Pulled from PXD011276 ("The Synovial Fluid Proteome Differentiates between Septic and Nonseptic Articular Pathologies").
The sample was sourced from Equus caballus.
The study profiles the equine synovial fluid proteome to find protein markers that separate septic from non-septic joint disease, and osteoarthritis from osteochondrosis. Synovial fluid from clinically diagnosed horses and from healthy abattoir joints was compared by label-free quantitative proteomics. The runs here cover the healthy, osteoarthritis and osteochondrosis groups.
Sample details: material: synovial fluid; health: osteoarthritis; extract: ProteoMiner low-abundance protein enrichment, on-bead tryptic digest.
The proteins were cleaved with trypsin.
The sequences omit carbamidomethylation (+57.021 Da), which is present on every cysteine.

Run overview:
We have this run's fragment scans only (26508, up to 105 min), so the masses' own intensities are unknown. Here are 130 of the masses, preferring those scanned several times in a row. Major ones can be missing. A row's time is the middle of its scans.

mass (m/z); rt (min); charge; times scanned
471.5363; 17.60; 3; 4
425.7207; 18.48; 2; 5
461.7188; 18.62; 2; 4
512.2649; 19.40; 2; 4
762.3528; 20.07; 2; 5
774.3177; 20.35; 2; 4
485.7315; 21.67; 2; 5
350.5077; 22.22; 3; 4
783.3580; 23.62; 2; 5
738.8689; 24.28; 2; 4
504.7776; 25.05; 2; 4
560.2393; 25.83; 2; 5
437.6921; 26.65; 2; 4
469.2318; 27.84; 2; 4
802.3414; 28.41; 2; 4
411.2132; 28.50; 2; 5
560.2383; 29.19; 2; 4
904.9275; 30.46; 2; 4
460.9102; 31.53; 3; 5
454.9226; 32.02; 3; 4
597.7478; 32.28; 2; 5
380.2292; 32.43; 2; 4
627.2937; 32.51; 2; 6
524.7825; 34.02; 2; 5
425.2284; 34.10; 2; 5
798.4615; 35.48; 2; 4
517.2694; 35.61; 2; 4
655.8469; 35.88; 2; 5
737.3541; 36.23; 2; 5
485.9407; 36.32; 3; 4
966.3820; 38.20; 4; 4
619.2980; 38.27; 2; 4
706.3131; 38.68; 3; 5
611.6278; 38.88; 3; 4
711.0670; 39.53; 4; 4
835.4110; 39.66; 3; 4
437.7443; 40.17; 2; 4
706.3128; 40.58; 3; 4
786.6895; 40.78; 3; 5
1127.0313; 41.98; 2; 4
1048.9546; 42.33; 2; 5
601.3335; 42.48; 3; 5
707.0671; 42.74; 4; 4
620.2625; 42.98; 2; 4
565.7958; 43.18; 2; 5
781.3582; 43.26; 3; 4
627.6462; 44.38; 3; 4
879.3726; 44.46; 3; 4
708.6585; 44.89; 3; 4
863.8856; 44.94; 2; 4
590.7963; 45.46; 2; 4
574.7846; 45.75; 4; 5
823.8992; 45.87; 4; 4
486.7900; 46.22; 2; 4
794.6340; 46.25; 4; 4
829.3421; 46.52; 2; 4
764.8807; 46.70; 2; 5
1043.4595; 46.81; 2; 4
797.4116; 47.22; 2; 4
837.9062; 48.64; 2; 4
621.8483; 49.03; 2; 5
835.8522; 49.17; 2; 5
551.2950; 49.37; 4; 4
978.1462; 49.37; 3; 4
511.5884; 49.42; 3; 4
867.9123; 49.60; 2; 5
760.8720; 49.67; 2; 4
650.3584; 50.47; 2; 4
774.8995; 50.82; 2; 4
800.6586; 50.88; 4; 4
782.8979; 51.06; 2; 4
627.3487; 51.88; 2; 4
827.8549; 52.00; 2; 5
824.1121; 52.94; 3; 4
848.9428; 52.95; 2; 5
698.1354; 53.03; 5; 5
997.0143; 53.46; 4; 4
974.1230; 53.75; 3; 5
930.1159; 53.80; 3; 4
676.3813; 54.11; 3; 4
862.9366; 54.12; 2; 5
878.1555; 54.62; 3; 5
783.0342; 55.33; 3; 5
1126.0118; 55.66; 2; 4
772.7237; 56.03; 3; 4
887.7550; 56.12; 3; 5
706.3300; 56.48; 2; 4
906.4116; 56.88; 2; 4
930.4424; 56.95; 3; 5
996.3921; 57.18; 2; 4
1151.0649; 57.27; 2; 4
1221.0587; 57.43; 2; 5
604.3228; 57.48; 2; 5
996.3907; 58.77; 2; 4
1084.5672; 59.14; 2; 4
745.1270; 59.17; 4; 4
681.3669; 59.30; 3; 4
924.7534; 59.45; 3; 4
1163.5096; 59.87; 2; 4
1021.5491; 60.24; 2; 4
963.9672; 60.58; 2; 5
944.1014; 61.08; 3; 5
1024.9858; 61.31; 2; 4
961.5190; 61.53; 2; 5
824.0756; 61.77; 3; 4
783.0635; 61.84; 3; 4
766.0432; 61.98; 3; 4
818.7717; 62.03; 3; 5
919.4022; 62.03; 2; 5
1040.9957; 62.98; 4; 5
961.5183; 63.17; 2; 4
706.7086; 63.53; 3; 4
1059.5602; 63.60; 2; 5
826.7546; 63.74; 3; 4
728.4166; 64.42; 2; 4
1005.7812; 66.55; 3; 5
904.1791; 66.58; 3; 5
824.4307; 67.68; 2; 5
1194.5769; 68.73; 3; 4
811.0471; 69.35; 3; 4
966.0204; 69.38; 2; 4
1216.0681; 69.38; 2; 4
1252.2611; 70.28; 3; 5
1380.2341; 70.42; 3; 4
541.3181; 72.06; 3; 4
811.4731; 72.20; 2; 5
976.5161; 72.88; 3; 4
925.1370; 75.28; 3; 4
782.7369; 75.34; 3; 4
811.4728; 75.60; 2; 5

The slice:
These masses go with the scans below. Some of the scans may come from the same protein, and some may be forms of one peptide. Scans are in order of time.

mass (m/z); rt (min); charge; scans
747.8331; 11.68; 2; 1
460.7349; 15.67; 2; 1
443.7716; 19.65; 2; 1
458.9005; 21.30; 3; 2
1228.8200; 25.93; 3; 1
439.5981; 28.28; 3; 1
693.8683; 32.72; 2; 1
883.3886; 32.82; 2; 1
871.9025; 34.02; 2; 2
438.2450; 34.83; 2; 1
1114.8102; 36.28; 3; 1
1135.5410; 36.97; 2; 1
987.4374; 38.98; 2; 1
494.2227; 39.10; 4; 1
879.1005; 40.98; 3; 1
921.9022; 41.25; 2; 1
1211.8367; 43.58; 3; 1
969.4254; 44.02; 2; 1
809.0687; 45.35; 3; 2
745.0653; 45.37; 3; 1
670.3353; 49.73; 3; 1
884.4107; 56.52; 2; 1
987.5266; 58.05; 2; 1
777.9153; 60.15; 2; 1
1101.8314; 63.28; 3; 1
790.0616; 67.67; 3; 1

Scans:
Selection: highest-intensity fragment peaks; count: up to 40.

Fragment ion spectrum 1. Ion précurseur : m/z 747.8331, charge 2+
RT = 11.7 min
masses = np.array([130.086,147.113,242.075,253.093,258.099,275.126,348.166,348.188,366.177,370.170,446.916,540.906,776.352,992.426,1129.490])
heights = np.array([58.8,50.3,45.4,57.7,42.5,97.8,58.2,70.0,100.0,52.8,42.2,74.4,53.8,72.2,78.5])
Rank 1: LDHHTDKYDSNK and a sodium ion in place of a proton (+21.982 Da), position not fixed by the fragments
How sure: low, 40%
Could also be: anything else - low, 60%
Protein: Coagulation factor XIII A chain (F13A1, F6UZI2), if the peptide is right
What each peak is: y(1) at 147.113, y(3) at 348.188, y(6) at 776.352, y(8) at 992.426, y(9) at 1129.490, b(3) at 366.177, y(1)-NH3 at 130.086, b(3)-H2O at 348.166, internal-DH at 253.093, internal-HH at 275.126

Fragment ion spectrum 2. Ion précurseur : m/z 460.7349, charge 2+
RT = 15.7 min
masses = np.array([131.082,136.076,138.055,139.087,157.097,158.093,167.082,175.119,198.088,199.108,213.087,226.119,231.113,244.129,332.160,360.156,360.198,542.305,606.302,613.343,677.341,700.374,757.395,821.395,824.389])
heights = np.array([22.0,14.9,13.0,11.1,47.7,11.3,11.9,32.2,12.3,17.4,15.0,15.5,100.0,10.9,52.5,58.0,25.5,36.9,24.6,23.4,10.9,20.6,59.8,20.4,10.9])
Rank 1: VGSAM(ox)VNAR
How sure: very high, 99%
Protein: Coagulation factor XIII A chain (F13A1, F6UZI2)
What each peak is: y(1) at 175.119, y(3) at 360.198, y(5) at 606.302, y(6) at 677.341, y(8) at 821.395, b(2) at 157.097, b(3) at 244.129, y(1)-NH3 at 158.093, y(5)-CH4SO at 542.305, y(6)-CH4SO at 613.343, y(7)-CH4SO at 700.374, y(8)-CH4SO at 757.395, b(2)-H2O at 139.087, b(3)-H2O at 226.119

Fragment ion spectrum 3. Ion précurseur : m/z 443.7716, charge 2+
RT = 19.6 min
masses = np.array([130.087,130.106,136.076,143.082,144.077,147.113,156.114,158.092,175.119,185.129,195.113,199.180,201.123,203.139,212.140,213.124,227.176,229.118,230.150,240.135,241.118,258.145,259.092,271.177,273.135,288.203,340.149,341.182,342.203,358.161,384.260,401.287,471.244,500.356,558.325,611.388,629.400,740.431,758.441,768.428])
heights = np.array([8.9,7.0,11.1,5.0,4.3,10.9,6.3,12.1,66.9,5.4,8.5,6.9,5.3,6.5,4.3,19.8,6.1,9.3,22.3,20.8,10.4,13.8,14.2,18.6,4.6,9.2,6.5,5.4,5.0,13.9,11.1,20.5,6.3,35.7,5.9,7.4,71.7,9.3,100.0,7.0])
Rank 1: KEEVLIR
How sure: very high, 99%
Protein: Coagulation factor XIII A chain (F13A1, F6UZI2)
What each peak is: y(1) at 175.119, y(2) at 288.203, y(3) at 401.287, y(4) at 500.356, y(5) at 629.400, y(6) at 758.441, b(2) at 258.145, y(1)-NH3 at 158.092, y(2)-NH3 at 271.177, y(3)-NH3 at 384.260, y(5)-H2O at 611.388, y(6)-H2O at 740.431, b(2)-H2O at 240.135, b(2)-NH3 at 241.118, a(2) at 230.150, internal-LI-CO at 199.180, internal-EV-CO at 201.123, internal-LI at 227.176, internal-EV at 229.118, internal-EE at 259.092, internal-EEV-H2O at 340.149, internal-EVL at 342.203, internal-EEV at 358.161, internal-EEVL at 471.244

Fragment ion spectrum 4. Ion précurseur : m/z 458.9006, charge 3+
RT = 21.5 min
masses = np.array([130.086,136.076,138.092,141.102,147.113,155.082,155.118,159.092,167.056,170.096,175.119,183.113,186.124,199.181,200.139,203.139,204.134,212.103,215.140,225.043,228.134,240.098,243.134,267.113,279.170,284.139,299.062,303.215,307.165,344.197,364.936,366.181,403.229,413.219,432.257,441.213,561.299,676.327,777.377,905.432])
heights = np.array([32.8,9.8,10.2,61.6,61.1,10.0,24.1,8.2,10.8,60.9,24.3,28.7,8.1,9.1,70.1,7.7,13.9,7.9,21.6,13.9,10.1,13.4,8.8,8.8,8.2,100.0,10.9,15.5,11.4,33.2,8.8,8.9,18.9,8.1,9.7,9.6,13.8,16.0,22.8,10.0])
Rank 1: NLIEQTN(deam)EERK
How sure: very high, 99%
Protein: Clusterin (CLU, Q29482)
What each peak is: y(1) at 147.113, y(2) at 303.215, y(3) at 432.257, y(4) at 561.299, y(5) at 676.327, y(6) at 777.377, y(7) at 905.432, b(2) at 228.134, y(1)-NH3 at 130.086, a(2) at 200.139

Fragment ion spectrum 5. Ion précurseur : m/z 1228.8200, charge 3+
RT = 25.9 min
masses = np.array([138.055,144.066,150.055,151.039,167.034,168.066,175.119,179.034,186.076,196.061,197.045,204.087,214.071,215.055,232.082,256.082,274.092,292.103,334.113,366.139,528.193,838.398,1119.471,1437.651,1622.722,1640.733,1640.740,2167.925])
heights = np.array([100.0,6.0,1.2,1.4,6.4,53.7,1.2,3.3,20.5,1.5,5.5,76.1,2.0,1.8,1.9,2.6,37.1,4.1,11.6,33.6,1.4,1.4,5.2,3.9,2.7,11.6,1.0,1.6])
Rank 1: not identified

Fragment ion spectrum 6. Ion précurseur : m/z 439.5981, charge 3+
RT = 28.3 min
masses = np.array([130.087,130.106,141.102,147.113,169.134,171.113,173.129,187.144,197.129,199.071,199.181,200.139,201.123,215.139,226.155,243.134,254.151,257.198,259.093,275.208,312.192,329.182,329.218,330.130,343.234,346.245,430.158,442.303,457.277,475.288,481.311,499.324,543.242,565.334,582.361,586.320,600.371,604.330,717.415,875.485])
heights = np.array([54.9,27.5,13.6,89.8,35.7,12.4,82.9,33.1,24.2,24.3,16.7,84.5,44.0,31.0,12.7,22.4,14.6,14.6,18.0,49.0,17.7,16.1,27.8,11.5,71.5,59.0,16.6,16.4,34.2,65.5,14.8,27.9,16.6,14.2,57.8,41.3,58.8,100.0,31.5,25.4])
Rank 1: KSLLGTLEEAKK
How sure: very high, 99%
Protein: Clusterin (CLU, Q29482)
What each peak is: y(1) at 147.113, y(2) at 275.208, y(3) at 346.245, y(4) at 475.288, y(5) at 604.330, y(6) at 717.415, y(8) at 875.485, b(3) at 329.218, b(4) at 442.303, b(5) at 499.324, b(6) at 600.371, y(1)-NH3 at 130.087, y(2)-H2O at 257.198, y(4)-H2O at 457.277, y(5)-H2O at 586.320, b(3)-NH3 at 312.192, b(5)-H2O at 481.311, b(6)-H2O at 582.361, internal-LG at 171.113, internal-SL-CO at 173.129, internal-TL-CO at 187.144, internal-TL-H2O at 197.129, internal-AK at 200.139, internal-SL at 201.123, internal-TL at 215.139, internal-LE at 243.134, internal-EE at 259.093, internal-EAK at 329.182, internal-EEA at 330.130

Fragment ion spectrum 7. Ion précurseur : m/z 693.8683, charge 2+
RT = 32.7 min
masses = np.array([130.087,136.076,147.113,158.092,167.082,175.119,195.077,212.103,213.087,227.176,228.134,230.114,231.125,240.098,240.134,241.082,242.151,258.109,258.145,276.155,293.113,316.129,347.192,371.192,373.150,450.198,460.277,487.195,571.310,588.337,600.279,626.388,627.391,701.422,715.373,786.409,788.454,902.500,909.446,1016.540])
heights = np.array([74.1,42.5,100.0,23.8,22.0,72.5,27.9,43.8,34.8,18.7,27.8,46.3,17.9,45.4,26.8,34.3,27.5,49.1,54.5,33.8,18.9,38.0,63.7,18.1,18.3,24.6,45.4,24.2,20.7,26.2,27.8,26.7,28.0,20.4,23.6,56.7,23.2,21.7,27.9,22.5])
Rank 1: QELNNSLQLAEK
How sure: very high, 99%
Protein: Clusterin (CLU, Q29482)
What each peak is: y(1) at 147.113, y(2) at 276.155, y(3) at 347.192, y(4) at 460.277, y(5) at 588.337, y(6) at 701.422, y(7) at 788.454, y(8) at 902.500, y(9) at 1016.540, b(2) at 258.109, b(3) at 371.192, y(1)-NH3 at 130.087, y(2)-H2O at 258.145, y(5)-NH3 at 571.310, b(2)-H2O at 240.098, b(2)-NH3 at 241.082, b(8)-H2O at 909.446, a(2) at 230.114, internal-LN at 228.134, internal-LQ at 242.151

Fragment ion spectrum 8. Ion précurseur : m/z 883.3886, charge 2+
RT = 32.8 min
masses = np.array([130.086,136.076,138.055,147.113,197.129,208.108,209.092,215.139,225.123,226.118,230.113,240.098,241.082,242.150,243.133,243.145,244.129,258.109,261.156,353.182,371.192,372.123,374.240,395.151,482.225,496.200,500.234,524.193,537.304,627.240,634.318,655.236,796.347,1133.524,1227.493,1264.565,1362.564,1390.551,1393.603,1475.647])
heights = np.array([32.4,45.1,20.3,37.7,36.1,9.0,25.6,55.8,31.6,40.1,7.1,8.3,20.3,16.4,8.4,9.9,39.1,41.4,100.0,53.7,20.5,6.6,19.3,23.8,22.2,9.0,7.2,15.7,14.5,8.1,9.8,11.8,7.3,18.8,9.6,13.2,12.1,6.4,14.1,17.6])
Rank 1: ELQEMSTQGSNYINK and an aluminium ion in place of three protons (+23.958 Da), position not fixed by the fragments
How sure: high, 90%
Protein: Clusterin (CLU, Q29482)
What each peak is: y(1) at 147.113, y(2) at 261.156, y(3) at 374.240, y(4) at 537.304, b(2) at 243.133, b(3) at 371.192, b(4) at 524.193, b(5) at 655.236, y(1)-NH3 at 130.086, y(2)-H2O at 243.145, y(2)-NH3 at 244.129, y(5)-NH3 at 634.318, b(2)-H2O at 225.123, b(3)-H2O at 353.182, a(2) at 215.139, a(4) at 496.200, a(5) at 627.240, internal-TQ at 230.113, internal-LQ at 242.150, internal-LQE(al) at 395.151, Imm-Y at 136.076

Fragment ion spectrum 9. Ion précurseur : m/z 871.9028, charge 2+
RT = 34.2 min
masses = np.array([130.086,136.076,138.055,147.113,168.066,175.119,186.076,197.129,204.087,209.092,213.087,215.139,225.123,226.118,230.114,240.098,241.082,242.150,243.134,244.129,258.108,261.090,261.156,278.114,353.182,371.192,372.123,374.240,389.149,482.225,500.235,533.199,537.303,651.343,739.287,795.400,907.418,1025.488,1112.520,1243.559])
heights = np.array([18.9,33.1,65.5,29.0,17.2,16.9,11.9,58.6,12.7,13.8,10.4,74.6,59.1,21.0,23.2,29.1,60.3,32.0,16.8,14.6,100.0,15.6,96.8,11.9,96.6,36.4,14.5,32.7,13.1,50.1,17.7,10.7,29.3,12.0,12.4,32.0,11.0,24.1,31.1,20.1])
Relative to scan 8, the neutral mass is about 22.97 Da lighter. Recurring here: scan 8's b(2), b(3), y(1), y(2), y(3) and y(4).
Rank 1: ELQEMSTQ(deam)GSNYINK
How sure: high, 95%
Protein: Clusterin (CLU, Q29482)
What each peak is: y(1) at 147.113, y(2) at 261.156, y(3) at 374.240, y(4) at 537.303, y(5) at 651.343, y(7) at 795.400, y(9) at 1025.488, y(10) at 1112.520, y(11) at 1243.559, b(2) at 243.134, b(3) at 371.192, b(4) at 500.235, y(1)-NH3 at 130.086, y(2)-NH3 at 244.129, y(8)-NH3 at 907.418, b(2)-H2O at 225.123, b(3)-H2O at 353.182, b(4)-H2O at 482.225, a(2) at 215.139, internal-QE-CO at 230.114, internal-QE-H2O at 240.098, internal-LQ at 242.150, internal-QE at 258.108, internal-EM at 261.090, internal-NY at 278.114, internal-QEM at 389.149, Imm-Y at 136.076

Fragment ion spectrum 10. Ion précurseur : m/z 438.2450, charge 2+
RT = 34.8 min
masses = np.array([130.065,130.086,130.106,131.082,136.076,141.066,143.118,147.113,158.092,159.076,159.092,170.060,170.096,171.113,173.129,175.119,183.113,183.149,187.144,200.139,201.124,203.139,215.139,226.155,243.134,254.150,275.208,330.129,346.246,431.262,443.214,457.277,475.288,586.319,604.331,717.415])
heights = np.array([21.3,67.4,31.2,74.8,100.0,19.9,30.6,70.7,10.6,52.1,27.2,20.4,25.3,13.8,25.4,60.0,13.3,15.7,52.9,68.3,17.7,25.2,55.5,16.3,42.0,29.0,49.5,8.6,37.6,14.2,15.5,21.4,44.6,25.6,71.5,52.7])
Relative to scan 6, this peptide measures about 441.30 Da lighter. Recurring here: that scan's y(1), y(2), y(3), y(4), y(5) and y(6). Shifted by that mass: scan 6's b(6) to 159.076 (b(2) here).
Rank 1: GTLEEAKK
How sure: very high, 99%
Protein: Clusterin (CLU, Q29482)
What each peak is: y(1) at 147.113, y(2) at 275.208, y(3) at 346.246, y(4) at 475.288, y(5) at 604.331, y(6) at 717.415, b(2) at 159.076, y(1)-NH3 at 130.086, y(4)-H2O at 457.277, y(5)-H2O at 586.319, b(2)-H2O at 141.066, b(3)-H2O at 254.150, a(2) at 131.082, internal-TL-CO at 187.144, internal-AK at 200.139, internal-TL at 215.139, internal-LE at 243.134, internal-EEA at 330.129, internal-LEEA at 443.214

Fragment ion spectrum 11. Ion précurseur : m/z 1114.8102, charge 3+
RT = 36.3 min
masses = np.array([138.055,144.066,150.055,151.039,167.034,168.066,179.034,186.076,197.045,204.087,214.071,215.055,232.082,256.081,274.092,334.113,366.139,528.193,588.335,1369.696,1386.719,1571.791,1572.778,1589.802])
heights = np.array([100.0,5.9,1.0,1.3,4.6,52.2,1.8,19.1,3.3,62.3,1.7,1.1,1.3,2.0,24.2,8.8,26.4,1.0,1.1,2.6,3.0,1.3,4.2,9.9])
Rank 1: no peptide assigned

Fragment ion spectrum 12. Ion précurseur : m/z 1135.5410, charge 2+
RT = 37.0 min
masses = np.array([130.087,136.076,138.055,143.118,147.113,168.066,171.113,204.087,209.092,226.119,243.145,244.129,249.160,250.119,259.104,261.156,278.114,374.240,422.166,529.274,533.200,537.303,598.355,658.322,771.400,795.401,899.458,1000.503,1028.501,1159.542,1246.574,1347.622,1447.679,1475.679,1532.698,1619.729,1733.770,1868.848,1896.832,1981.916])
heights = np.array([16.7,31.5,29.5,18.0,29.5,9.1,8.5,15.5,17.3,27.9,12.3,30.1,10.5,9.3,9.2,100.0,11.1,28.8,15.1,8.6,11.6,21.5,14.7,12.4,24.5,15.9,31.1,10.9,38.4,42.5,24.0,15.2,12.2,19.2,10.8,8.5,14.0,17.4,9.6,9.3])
Compared with scan 8, the neutral mass is about 504.30 Da heavier. Shared peaks include that scan's y(1), y(2), y(3) and y(4). Shifted by that mass: scan 8's b(4) to 1028.501 (b(9) here), b(5) to 1159.542 (b(10) here).
Rank 1: AVSDRELQEMSTQGSNYINK
How sure: very high, 99%
Protein: Clusterin (CLU, Q29482)
What each peak is: y(1) at 147.113, y(2) at 261.156, y(3) at 374.240, y(4) at 537.303, y(7) at 795.401, b(2) at 171.113, b(5) at 529.274, b(6) at 658.322, b(7) at 771.400, b(8) at 899.458, b(9) at 1028.501, b(10) at 1159.542, b(11) at 1246.574, b(12) at 1347.622, b(13) at 1475.679, b(14) at 1532.698, b(15) at 1619.729, b(16) at 1733.770, b(17) at 1896.832, y(1)-NH3 at 130.087, y(2)-H2O at 243.145, y(2)-NH3 at 244.129, a(2) at 143.118, a(9) at 1000.503, a(13) at 1447.679, a(17) at 1868.848, internal-NY-CO at 250.119, internal-GSN at 259.104, internal-NY at 278.114, internal-GSNY at 422.166, Imm-Y at 136.076

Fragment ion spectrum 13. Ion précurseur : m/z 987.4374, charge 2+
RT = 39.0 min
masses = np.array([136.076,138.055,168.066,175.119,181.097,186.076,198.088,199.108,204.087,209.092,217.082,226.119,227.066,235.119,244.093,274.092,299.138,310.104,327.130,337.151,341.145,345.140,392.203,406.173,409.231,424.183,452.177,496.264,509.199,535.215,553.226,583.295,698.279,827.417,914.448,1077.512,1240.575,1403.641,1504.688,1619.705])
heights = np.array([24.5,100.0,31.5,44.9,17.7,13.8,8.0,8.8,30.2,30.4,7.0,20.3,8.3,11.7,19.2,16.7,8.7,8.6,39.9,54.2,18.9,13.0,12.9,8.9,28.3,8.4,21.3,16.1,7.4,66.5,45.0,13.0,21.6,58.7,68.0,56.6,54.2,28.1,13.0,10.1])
Rank 1: EPQDTYYYSPFSSPHR
How sure: very high, 99%
Protein: Clusterin (CLU, Q29482)
What each peak is: y(1) at 175.119, y(3) at 409.231, y(4) at 496.264, y(5) at 583.295, y(7) at 827.417, y(8) at 914.448, y(9) at 1077.512, y(10) at 1240.575, y(11) at 1403.641, y(12) at 1504.688, y(13) at 1619.705, y(3)-NH3 at 392.203, b(2)-H2O at 209.092, b(3)-H2O at 337.151, b(4)-H2O at 452.177, b(5)-H2O at 553.226, a(2) at 199.108, internal-DT at 217.082, internal-PQ at 226.119, internal-PH at 235.119, internal-QD at 244.093, internal-QDT-H2O at 327.130, internal-PQD at 341.145, internal-QDT at 345.140, Imm-Y at 136.076

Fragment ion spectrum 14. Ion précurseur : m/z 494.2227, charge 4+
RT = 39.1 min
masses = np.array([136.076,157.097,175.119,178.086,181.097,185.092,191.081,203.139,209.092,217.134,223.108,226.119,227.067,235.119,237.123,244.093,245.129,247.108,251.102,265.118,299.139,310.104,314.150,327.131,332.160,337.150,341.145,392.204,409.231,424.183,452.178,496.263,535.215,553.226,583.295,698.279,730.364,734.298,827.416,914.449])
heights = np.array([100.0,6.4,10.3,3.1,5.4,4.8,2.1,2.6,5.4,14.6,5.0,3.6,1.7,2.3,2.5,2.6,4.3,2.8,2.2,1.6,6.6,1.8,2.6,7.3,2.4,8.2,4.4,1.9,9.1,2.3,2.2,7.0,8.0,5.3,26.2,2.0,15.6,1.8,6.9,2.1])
Same neutral mass as scan 13, at another charge and at about the same time. The peaks in common include that scan's y(1), y(3), y(4), y(5), y(7) and y(8).
Rank 1: EPQDTYYYSPFSSPHR
How sure: very high, 99%
Protein: Clusterin (CLU, Q29482)
What each peak is: y(1) at 175.119, y(3) at 409.231, y(4) at 496.263, y(5) at 583.295, y(6) at 730.364, y(7) at 827.416, y(8) at 914.449, b(6) at 734.298, y(3)-NH3 at 392.204, b(2)-H2O at 209.092, b(3)-H2O at 337.150, b(4)-H2O at 452.178, b(5)-H2O at 553.226, internal-SP-CO at 157.097, internal-SP at 185.092, internal-PF-CO at 217.134, internal-YS-CO at 223.108, internal-PQ at 226.119, internal-PH at 235.119, internal-TY-CO at 237.123, internal-QD at 244.093, internal-PF at 245.129, internal-TY-H2O at 247.108, internal-YS at 251.102, internal-TY at 265.118, internal-SPF-H2O at 314.150, internal-SPF at 332.160, internal-PQD at 341.145, Imm-Y at 136.076

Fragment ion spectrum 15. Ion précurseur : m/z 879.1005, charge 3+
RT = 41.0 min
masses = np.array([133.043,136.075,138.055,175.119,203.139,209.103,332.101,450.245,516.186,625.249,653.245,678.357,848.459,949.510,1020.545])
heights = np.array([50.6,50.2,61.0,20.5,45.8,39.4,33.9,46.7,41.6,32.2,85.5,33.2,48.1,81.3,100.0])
Rank 1: (ac)-ACGNAHIGKPAPDFHATAVVEGAFR
How sure: high, 90%
Protein: Peroxiredoxin-2 (PRDX2, F7BFT1)
What each peak is: y(1) at 175.119, y(4) at 450.245, y(6) at 678.357, y(8) at 848.459, y(9) at 949.510, y(10) at 1020.545, b(5) at 516.186, b(6) at 653.245, a(6) at 625.249, internal-AH at 209.103, internal-CGN at 332.101, Imm-C(cam) at 133.043

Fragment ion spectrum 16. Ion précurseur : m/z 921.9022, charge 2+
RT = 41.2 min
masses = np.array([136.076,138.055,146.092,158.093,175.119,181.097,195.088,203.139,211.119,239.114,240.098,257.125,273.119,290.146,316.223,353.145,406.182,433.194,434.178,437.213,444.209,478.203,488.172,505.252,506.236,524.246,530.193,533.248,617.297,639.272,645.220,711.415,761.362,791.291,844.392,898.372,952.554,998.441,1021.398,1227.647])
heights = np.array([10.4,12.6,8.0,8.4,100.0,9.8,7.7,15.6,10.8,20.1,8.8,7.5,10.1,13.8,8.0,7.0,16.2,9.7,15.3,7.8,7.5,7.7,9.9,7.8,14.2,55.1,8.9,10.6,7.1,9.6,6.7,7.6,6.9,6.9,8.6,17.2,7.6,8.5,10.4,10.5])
Rank 1: QQTHVLDVMQDSFDR plus an aluminium ion in place of three protons (+23.958 Da), site not determined
How sure: high, 90%
Protein: Clusterin (CLU, Q29482)
What each peak is: y(1) at 175.119, y(2) at 290.146, y(3) at 437.213, y(4) at 524.246, y(6) at 791.291, y(8) at 1021.398, b(2) at 257.125, y(1)-NH3 at 158.093, y(2)-NH3 at 273.119, y(4)-H2O at 506.236, y(5)-H2O at 645.220, b(2)-H2O at 239.114, b(2)-NH3 at 240.098, b(4)-NH3 at 478.203

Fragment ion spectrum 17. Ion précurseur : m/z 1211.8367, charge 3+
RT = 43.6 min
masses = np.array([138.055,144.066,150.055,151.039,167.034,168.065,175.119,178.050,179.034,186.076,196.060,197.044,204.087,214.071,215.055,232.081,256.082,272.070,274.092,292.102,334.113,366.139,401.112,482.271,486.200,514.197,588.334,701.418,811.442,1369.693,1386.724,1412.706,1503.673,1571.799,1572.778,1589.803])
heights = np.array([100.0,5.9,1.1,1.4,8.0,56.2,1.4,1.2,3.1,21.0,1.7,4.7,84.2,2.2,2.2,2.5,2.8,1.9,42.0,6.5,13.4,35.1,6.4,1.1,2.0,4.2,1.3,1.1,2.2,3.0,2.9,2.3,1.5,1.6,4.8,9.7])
Rank 1: unassigned

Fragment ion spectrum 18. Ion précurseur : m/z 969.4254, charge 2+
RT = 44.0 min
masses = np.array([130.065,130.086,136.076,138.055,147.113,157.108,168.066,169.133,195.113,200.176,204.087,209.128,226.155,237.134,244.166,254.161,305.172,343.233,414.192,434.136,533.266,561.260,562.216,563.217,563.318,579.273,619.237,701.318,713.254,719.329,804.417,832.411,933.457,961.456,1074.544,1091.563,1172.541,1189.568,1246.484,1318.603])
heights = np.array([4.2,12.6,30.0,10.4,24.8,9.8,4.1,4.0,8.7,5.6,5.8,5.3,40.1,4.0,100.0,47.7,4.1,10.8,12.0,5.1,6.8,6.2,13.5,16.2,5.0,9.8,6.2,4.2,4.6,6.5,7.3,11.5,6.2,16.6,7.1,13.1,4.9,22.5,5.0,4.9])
Rank 1: no reliable match

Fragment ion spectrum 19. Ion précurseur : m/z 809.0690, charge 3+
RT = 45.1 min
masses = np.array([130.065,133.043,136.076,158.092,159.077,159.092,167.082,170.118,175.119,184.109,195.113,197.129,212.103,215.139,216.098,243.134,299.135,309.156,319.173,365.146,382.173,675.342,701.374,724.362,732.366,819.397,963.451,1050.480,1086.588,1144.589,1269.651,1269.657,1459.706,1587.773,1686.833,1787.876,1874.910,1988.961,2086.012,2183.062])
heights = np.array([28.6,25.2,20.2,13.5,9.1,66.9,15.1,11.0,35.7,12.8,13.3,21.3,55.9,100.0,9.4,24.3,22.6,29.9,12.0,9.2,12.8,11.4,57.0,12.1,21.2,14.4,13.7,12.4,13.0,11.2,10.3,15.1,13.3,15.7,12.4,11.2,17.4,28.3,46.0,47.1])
Rank 1: EIPPNSTVQWEEASRPWVSGR
How sure: very high, 99%
Protein: Coagulation factor XIII A chain (F13A1, F6UZI2)
What each peak is: y(1) at 175.119, y(3) at 319.173, y(6) at 701.374, y(10) at 1144.589, y(12) at 1459.706, y(13) at 1587.773, y(14) at 1686.833, y(15) at 1787.876, y(16) at 1874.910, y(17) at 1988.961, y(18) at 2086.012, y(19) at 2183.062, b(2) at 243.134, y(1)-NH3 at 158.092, a(2) at 215.139, internal-AS at 159.077, internal-PN-CO at 184.109, internal-PP at 195.113, internal-PN at 212.103, internal-PNS at 299.135, internal-PPN at 309.156, Imm-W at 159.092

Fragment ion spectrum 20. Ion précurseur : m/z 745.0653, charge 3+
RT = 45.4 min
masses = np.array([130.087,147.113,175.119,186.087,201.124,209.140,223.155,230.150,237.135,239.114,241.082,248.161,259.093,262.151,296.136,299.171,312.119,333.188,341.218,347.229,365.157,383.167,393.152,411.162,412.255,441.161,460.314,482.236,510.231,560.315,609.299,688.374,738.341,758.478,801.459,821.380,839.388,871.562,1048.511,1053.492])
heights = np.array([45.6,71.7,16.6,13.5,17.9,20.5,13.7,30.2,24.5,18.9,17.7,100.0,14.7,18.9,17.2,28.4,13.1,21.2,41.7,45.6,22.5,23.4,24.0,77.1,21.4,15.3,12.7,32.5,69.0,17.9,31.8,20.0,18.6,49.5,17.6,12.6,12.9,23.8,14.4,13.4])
Rank 1: DGTHVVETVDATHIGQLIVTK
How sure: very high, 99%
Protein: Coagulation factor XIII A chain (F13A1, F6UZI2)
What each peak is: y(1) at 147.113, y(2) at 248.161, y(3) at 347.229, y(4) at 460.314, y(7) at 758.478, y(8) at 871.562, b(4) at 411.162, b(5) at 510.231, b(6) at 609.299, b(7) at 738.341, b(8) at 839.388, b(10) at 1053.492, y(1)-NH3 at 130.087, y(2)-H2O at 230.150, b(4)-H2O at 393.152, b(8)-H2O at 821.380, a(4) at 383.167, a(5) at 482.236, internal-GQ at 186.087, internal-TV at 201.124, internal-HV-CO at 209.140, internal-HV at 237.135, internal-TH at 239.114, internal-GTH at 296.136, internal-IGQ at 299.171, internal-IGQL at 412.255

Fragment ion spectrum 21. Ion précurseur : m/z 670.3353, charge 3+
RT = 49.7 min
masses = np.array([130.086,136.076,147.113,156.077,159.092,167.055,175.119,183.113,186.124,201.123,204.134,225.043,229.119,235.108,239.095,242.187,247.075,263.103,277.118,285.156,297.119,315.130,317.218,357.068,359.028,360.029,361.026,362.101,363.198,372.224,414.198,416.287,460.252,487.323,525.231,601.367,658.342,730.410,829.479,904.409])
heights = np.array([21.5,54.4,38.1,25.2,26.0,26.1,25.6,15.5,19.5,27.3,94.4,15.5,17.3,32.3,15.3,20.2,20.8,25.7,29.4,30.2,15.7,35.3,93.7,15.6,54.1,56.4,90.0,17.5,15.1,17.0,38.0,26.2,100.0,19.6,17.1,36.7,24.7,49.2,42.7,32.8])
Rank 1: LKSDVDMDFEVENAVLGK
How sure: very high, 99%
Protein: Coagulation factor XIII A chain (F13A1, F6UZI2)
What each peak is: y(1) at 147.113, y(2) at 204.134, y(3) at 317.218, y(4) at 416.287, y(5) at 487.323, y(6) at 601.367, y(7) at 730.410, y(8) at 829.479, b(2) at 242.187, b(6) at 658.342, b(8) at 904.409, y(1)-NH3 at 130.086, y(2)-H2O at 186.124, internal-NAV at 285.156, internal-ENA-H2O at 297.119, internal-ENA at 315.130, internal-DMD at 362.101, internal-VENA at 414.198

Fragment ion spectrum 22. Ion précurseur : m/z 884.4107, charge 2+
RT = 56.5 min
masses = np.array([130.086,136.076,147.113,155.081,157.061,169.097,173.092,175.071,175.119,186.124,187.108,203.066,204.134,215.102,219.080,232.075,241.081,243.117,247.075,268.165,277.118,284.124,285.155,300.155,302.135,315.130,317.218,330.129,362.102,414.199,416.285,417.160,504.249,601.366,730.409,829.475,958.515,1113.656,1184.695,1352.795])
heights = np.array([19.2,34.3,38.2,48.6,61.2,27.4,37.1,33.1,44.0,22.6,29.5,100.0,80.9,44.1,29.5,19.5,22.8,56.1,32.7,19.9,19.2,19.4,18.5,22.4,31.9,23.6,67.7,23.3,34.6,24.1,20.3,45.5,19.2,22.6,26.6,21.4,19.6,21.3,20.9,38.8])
Compared with scan 21, this peptide measures about 241.18 Da lighter. The peaks in common include that scan's y(1), y(2), y(3), y(4), y(6), y(7) and y(8). Shifted by that mass: scan 21's b(6) to 417.160 (b(4) here).
Rank 1: SDVDMDFEVENAVLGK
How sure: very high, 99%
Protein: Coagulation factor XIII A chain (F13A1, F6UZI2)
What each peak is: y(1) at 147.113, y(2) at 204.134, y(3) at 317.218, y(4) at 416.285, y(6) at 601.366, y(7) at 730.409, y(8) at 829.475, y(9) at 958.515, b(2) at 203.066, b(3) at 302.135, b(4) at 417.160, y(1)-NH3 at 130.086, y(2)-H2O at 186.124, y(2)-NH3 at 187.108, b(3)-H2O at 284.124, a(2) at 175.071, internal-DV at 215.102, internal-DM-CO at 219.080, internal-DM at 247.075, internal-FE at 277.118, internal-NAV at 285.155, internal-ENA at 315.130, internal-DVD at 330.129, internal-DMD at 362.102, internal-VENA at 414.199

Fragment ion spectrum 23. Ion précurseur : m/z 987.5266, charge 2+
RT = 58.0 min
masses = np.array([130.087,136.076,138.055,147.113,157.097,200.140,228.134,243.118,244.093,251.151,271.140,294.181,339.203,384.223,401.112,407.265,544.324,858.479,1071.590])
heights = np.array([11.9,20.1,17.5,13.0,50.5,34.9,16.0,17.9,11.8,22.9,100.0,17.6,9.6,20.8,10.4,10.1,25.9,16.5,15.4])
Rank 1: GVNLQDYLNVTNVHLFK
How sure: very high, 99%
Protein: Coagulation factor XIII A chain (F13A1, F6UZI2)
What each peak is: y(1) at 147.113, y(2) at 294.181, y(3) at 407.265, y(4) at 544.324, y(7) at 858.479, y(9) at 1071.590, b(2) at 157.097, b(3) at 271.140, b(4) at 384.223, y(1)-NH3 at 130.087, internal-NL-CO at 200.140, internal-NL at 228.134, internal-QD at 244.093, internal-HL at 251.151, Imm-Y at 136.076

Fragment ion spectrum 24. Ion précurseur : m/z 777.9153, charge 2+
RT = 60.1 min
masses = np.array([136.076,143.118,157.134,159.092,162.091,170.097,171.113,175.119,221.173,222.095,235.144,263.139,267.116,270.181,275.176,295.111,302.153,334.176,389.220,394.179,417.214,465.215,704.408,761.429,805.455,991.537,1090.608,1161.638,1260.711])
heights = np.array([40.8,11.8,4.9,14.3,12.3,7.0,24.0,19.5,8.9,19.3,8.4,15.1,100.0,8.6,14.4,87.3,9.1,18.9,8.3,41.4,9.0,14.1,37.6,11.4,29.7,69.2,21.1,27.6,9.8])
Rank 1: MYVAVWTPYGVIR
How sure: high, 90%
Protein: Coagulation factor XIII A chain (F13A1, F6UZI2)
What each peak is: y(1) at 175.119, y(6) at 704.408, y(7) at 805.455, y(8) at 991.537, y(9) at 1090.608, y(10) at 1161.638, y(11) at 1260.711, b(2) at 295.111, b(3) at 394.179, b(4) at 465.215, a(2) at 267.116, internal-VA-CO at 143.118, internal-VA at 171.113, internal-YV-CO at 235.144, internal-YV at 263.139, internal-VAV at 270.181, internal-YVA at 334.176, internal-PYGV at 417.214, Imm-Y at 136.076, Imm-W at 159.092

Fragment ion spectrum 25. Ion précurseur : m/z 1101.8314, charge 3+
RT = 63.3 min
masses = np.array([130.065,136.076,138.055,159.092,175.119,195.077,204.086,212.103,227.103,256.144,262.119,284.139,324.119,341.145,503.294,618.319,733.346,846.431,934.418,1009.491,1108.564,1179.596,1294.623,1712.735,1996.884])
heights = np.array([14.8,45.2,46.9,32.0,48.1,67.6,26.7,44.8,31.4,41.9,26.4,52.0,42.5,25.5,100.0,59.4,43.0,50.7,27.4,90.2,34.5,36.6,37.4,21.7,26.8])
Rank 1: NPETDTYILFNPWCEEDAVYLDDAKER
How sure: very high, 99%
Protein: Coagulation factor XIII A chain (F13A1, F6UZI2)
What each peak is: y(1) at 175.119, y(4) at 503.294, y(5) at 618.319, y(6) at 733.346, y(7) at 846.431, y(8) at 1009.491, y(9) at 1108.564, y(10) at 1179.596, y(11) at 1294.623, y(14) at 1712.735, b(2) at 212.103, b(3) at 341.145, b(8) at 934.418, b(2)-NH3 at 195.077, b(3)-NH3 at 324.119, internal-PE at 227.103, internal-PW-CO at 256.144, internal-FN at 262.119, internal-PW at 284.139, Imm-Y at 136.076, Imm-W at 159.092

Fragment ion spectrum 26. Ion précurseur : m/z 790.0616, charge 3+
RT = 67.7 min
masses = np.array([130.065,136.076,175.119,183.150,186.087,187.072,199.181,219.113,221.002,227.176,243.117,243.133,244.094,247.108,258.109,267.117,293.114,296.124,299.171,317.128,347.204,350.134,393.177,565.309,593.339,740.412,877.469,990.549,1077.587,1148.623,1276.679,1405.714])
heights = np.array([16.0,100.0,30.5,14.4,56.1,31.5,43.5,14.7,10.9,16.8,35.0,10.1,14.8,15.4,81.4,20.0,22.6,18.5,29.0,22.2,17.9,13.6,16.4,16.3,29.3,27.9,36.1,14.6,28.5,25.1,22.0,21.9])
Rank 1: AGEYMGQLLEQASLHFFVTAR
How sure: very high, 99%
Protein: Coagulation factor XIII A chain (F13A1, F6UZI2)
What each peak is: y(1) at 175.119, y(3) at 347.204, y(5) at 593.339, y(6) at 740.412, y(7) at 877.469, y(8) at 990.549, y(9) at 1077.587, y(10) at 1148.623, y(11) at 1276.679, y(12) at 1405.714, b(3) at 258.109, internal-GQ at 186.087, internal-GE at 187.072, internal-LL-CO at 199.181, internal-LL at 227.176, internal-LE at 243.133, internal-EY at 293.114, internal-GQL at 299.171, internal-MGQ at 317.128, internal-GEY at 350.134, Imm-Y at 136.076

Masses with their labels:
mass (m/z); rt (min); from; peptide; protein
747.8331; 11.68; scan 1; LDHHTDKYDSNK and a sodium ion in place of a proton (+21.982 Da), position not fixed by the fragments (only a guess); F13A1, if the peptide is right
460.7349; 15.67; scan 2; VGSAM(ox)VNAR; F13A1
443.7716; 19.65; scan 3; KEEVLIR; F13A1
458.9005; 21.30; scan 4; NLIEQTN(deam)EERK; CLU
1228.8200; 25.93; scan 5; no label; -
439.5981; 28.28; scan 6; KSLLGTLEEAKK; CLU
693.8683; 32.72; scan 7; QELNNSLQLAEK; CLU
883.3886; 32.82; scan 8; ELQEMSTQGSNYINK with an aluminium ion in place of three protons (+23.958 Da); the site is not settled; CLU
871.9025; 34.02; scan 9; ELQEMSTQ(deam)GSNYINK; CLU
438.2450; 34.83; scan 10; GTLEEAKK; CLU
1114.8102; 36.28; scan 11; no label; -
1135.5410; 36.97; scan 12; AVSDRELQEMSTQGSNYINK; CLU
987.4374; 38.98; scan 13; EPQDTYYYSPFSSPHR; CLU
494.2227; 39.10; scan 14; EPQDTYYYSPFSSPHR; CLU
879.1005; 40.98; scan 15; (ac)-ACGNAHIGKPAPDFHATAVVEGAFR; PRDX2
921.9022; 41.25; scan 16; QQTHVLDVMQDSFDR, carrying an aluminium ion in place of three protons (+23.958 Da) at an undetermined site; CLU
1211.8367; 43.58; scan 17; no label; -
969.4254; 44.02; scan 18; no label; -
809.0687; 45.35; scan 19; EIPPNSTVQWEEASRPWVSGR; F13A1
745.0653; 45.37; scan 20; DGTHVVETVDATHIGQLIVTK; F13A1
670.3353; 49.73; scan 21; LKSDVDMDFEVENAVLGK; F13A1
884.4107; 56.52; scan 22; SDVDMDFEVENAVLGK; F13A1
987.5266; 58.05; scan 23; GVNLQDYLNVTNVHLFK; F13A1
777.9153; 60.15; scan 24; MYVAVWTPYGVIR; F13A1
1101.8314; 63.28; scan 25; NPETDTYILFNPWCEEDAVYLDDAKER; F13A1
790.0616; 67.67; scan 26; AGEYMGQLLEQASLHFFVTAR; F13A1

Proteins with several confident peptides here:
- Scans 2, 3, 19, 20, 21, 22, 23, 24, 25 and 26: 10 peptides of Coagulation factor XIII A chain (F13A1, F6UZI2). These scans cover residues 39-55, 160-172, 176-202, 262-270, 448-468, 515-532, 585-612 and 683-703 of its 732 residues. Scan 1 may belong here too.
- Scans 4, 6, 7, 8, 9, 10, 12, 13, 14 and 16: 8 peptides of Clusterin (CLU, Q29482). These scans cover residues 24-43, 57-78, 167-181, 198-213 and 325-336 of its 449 residues.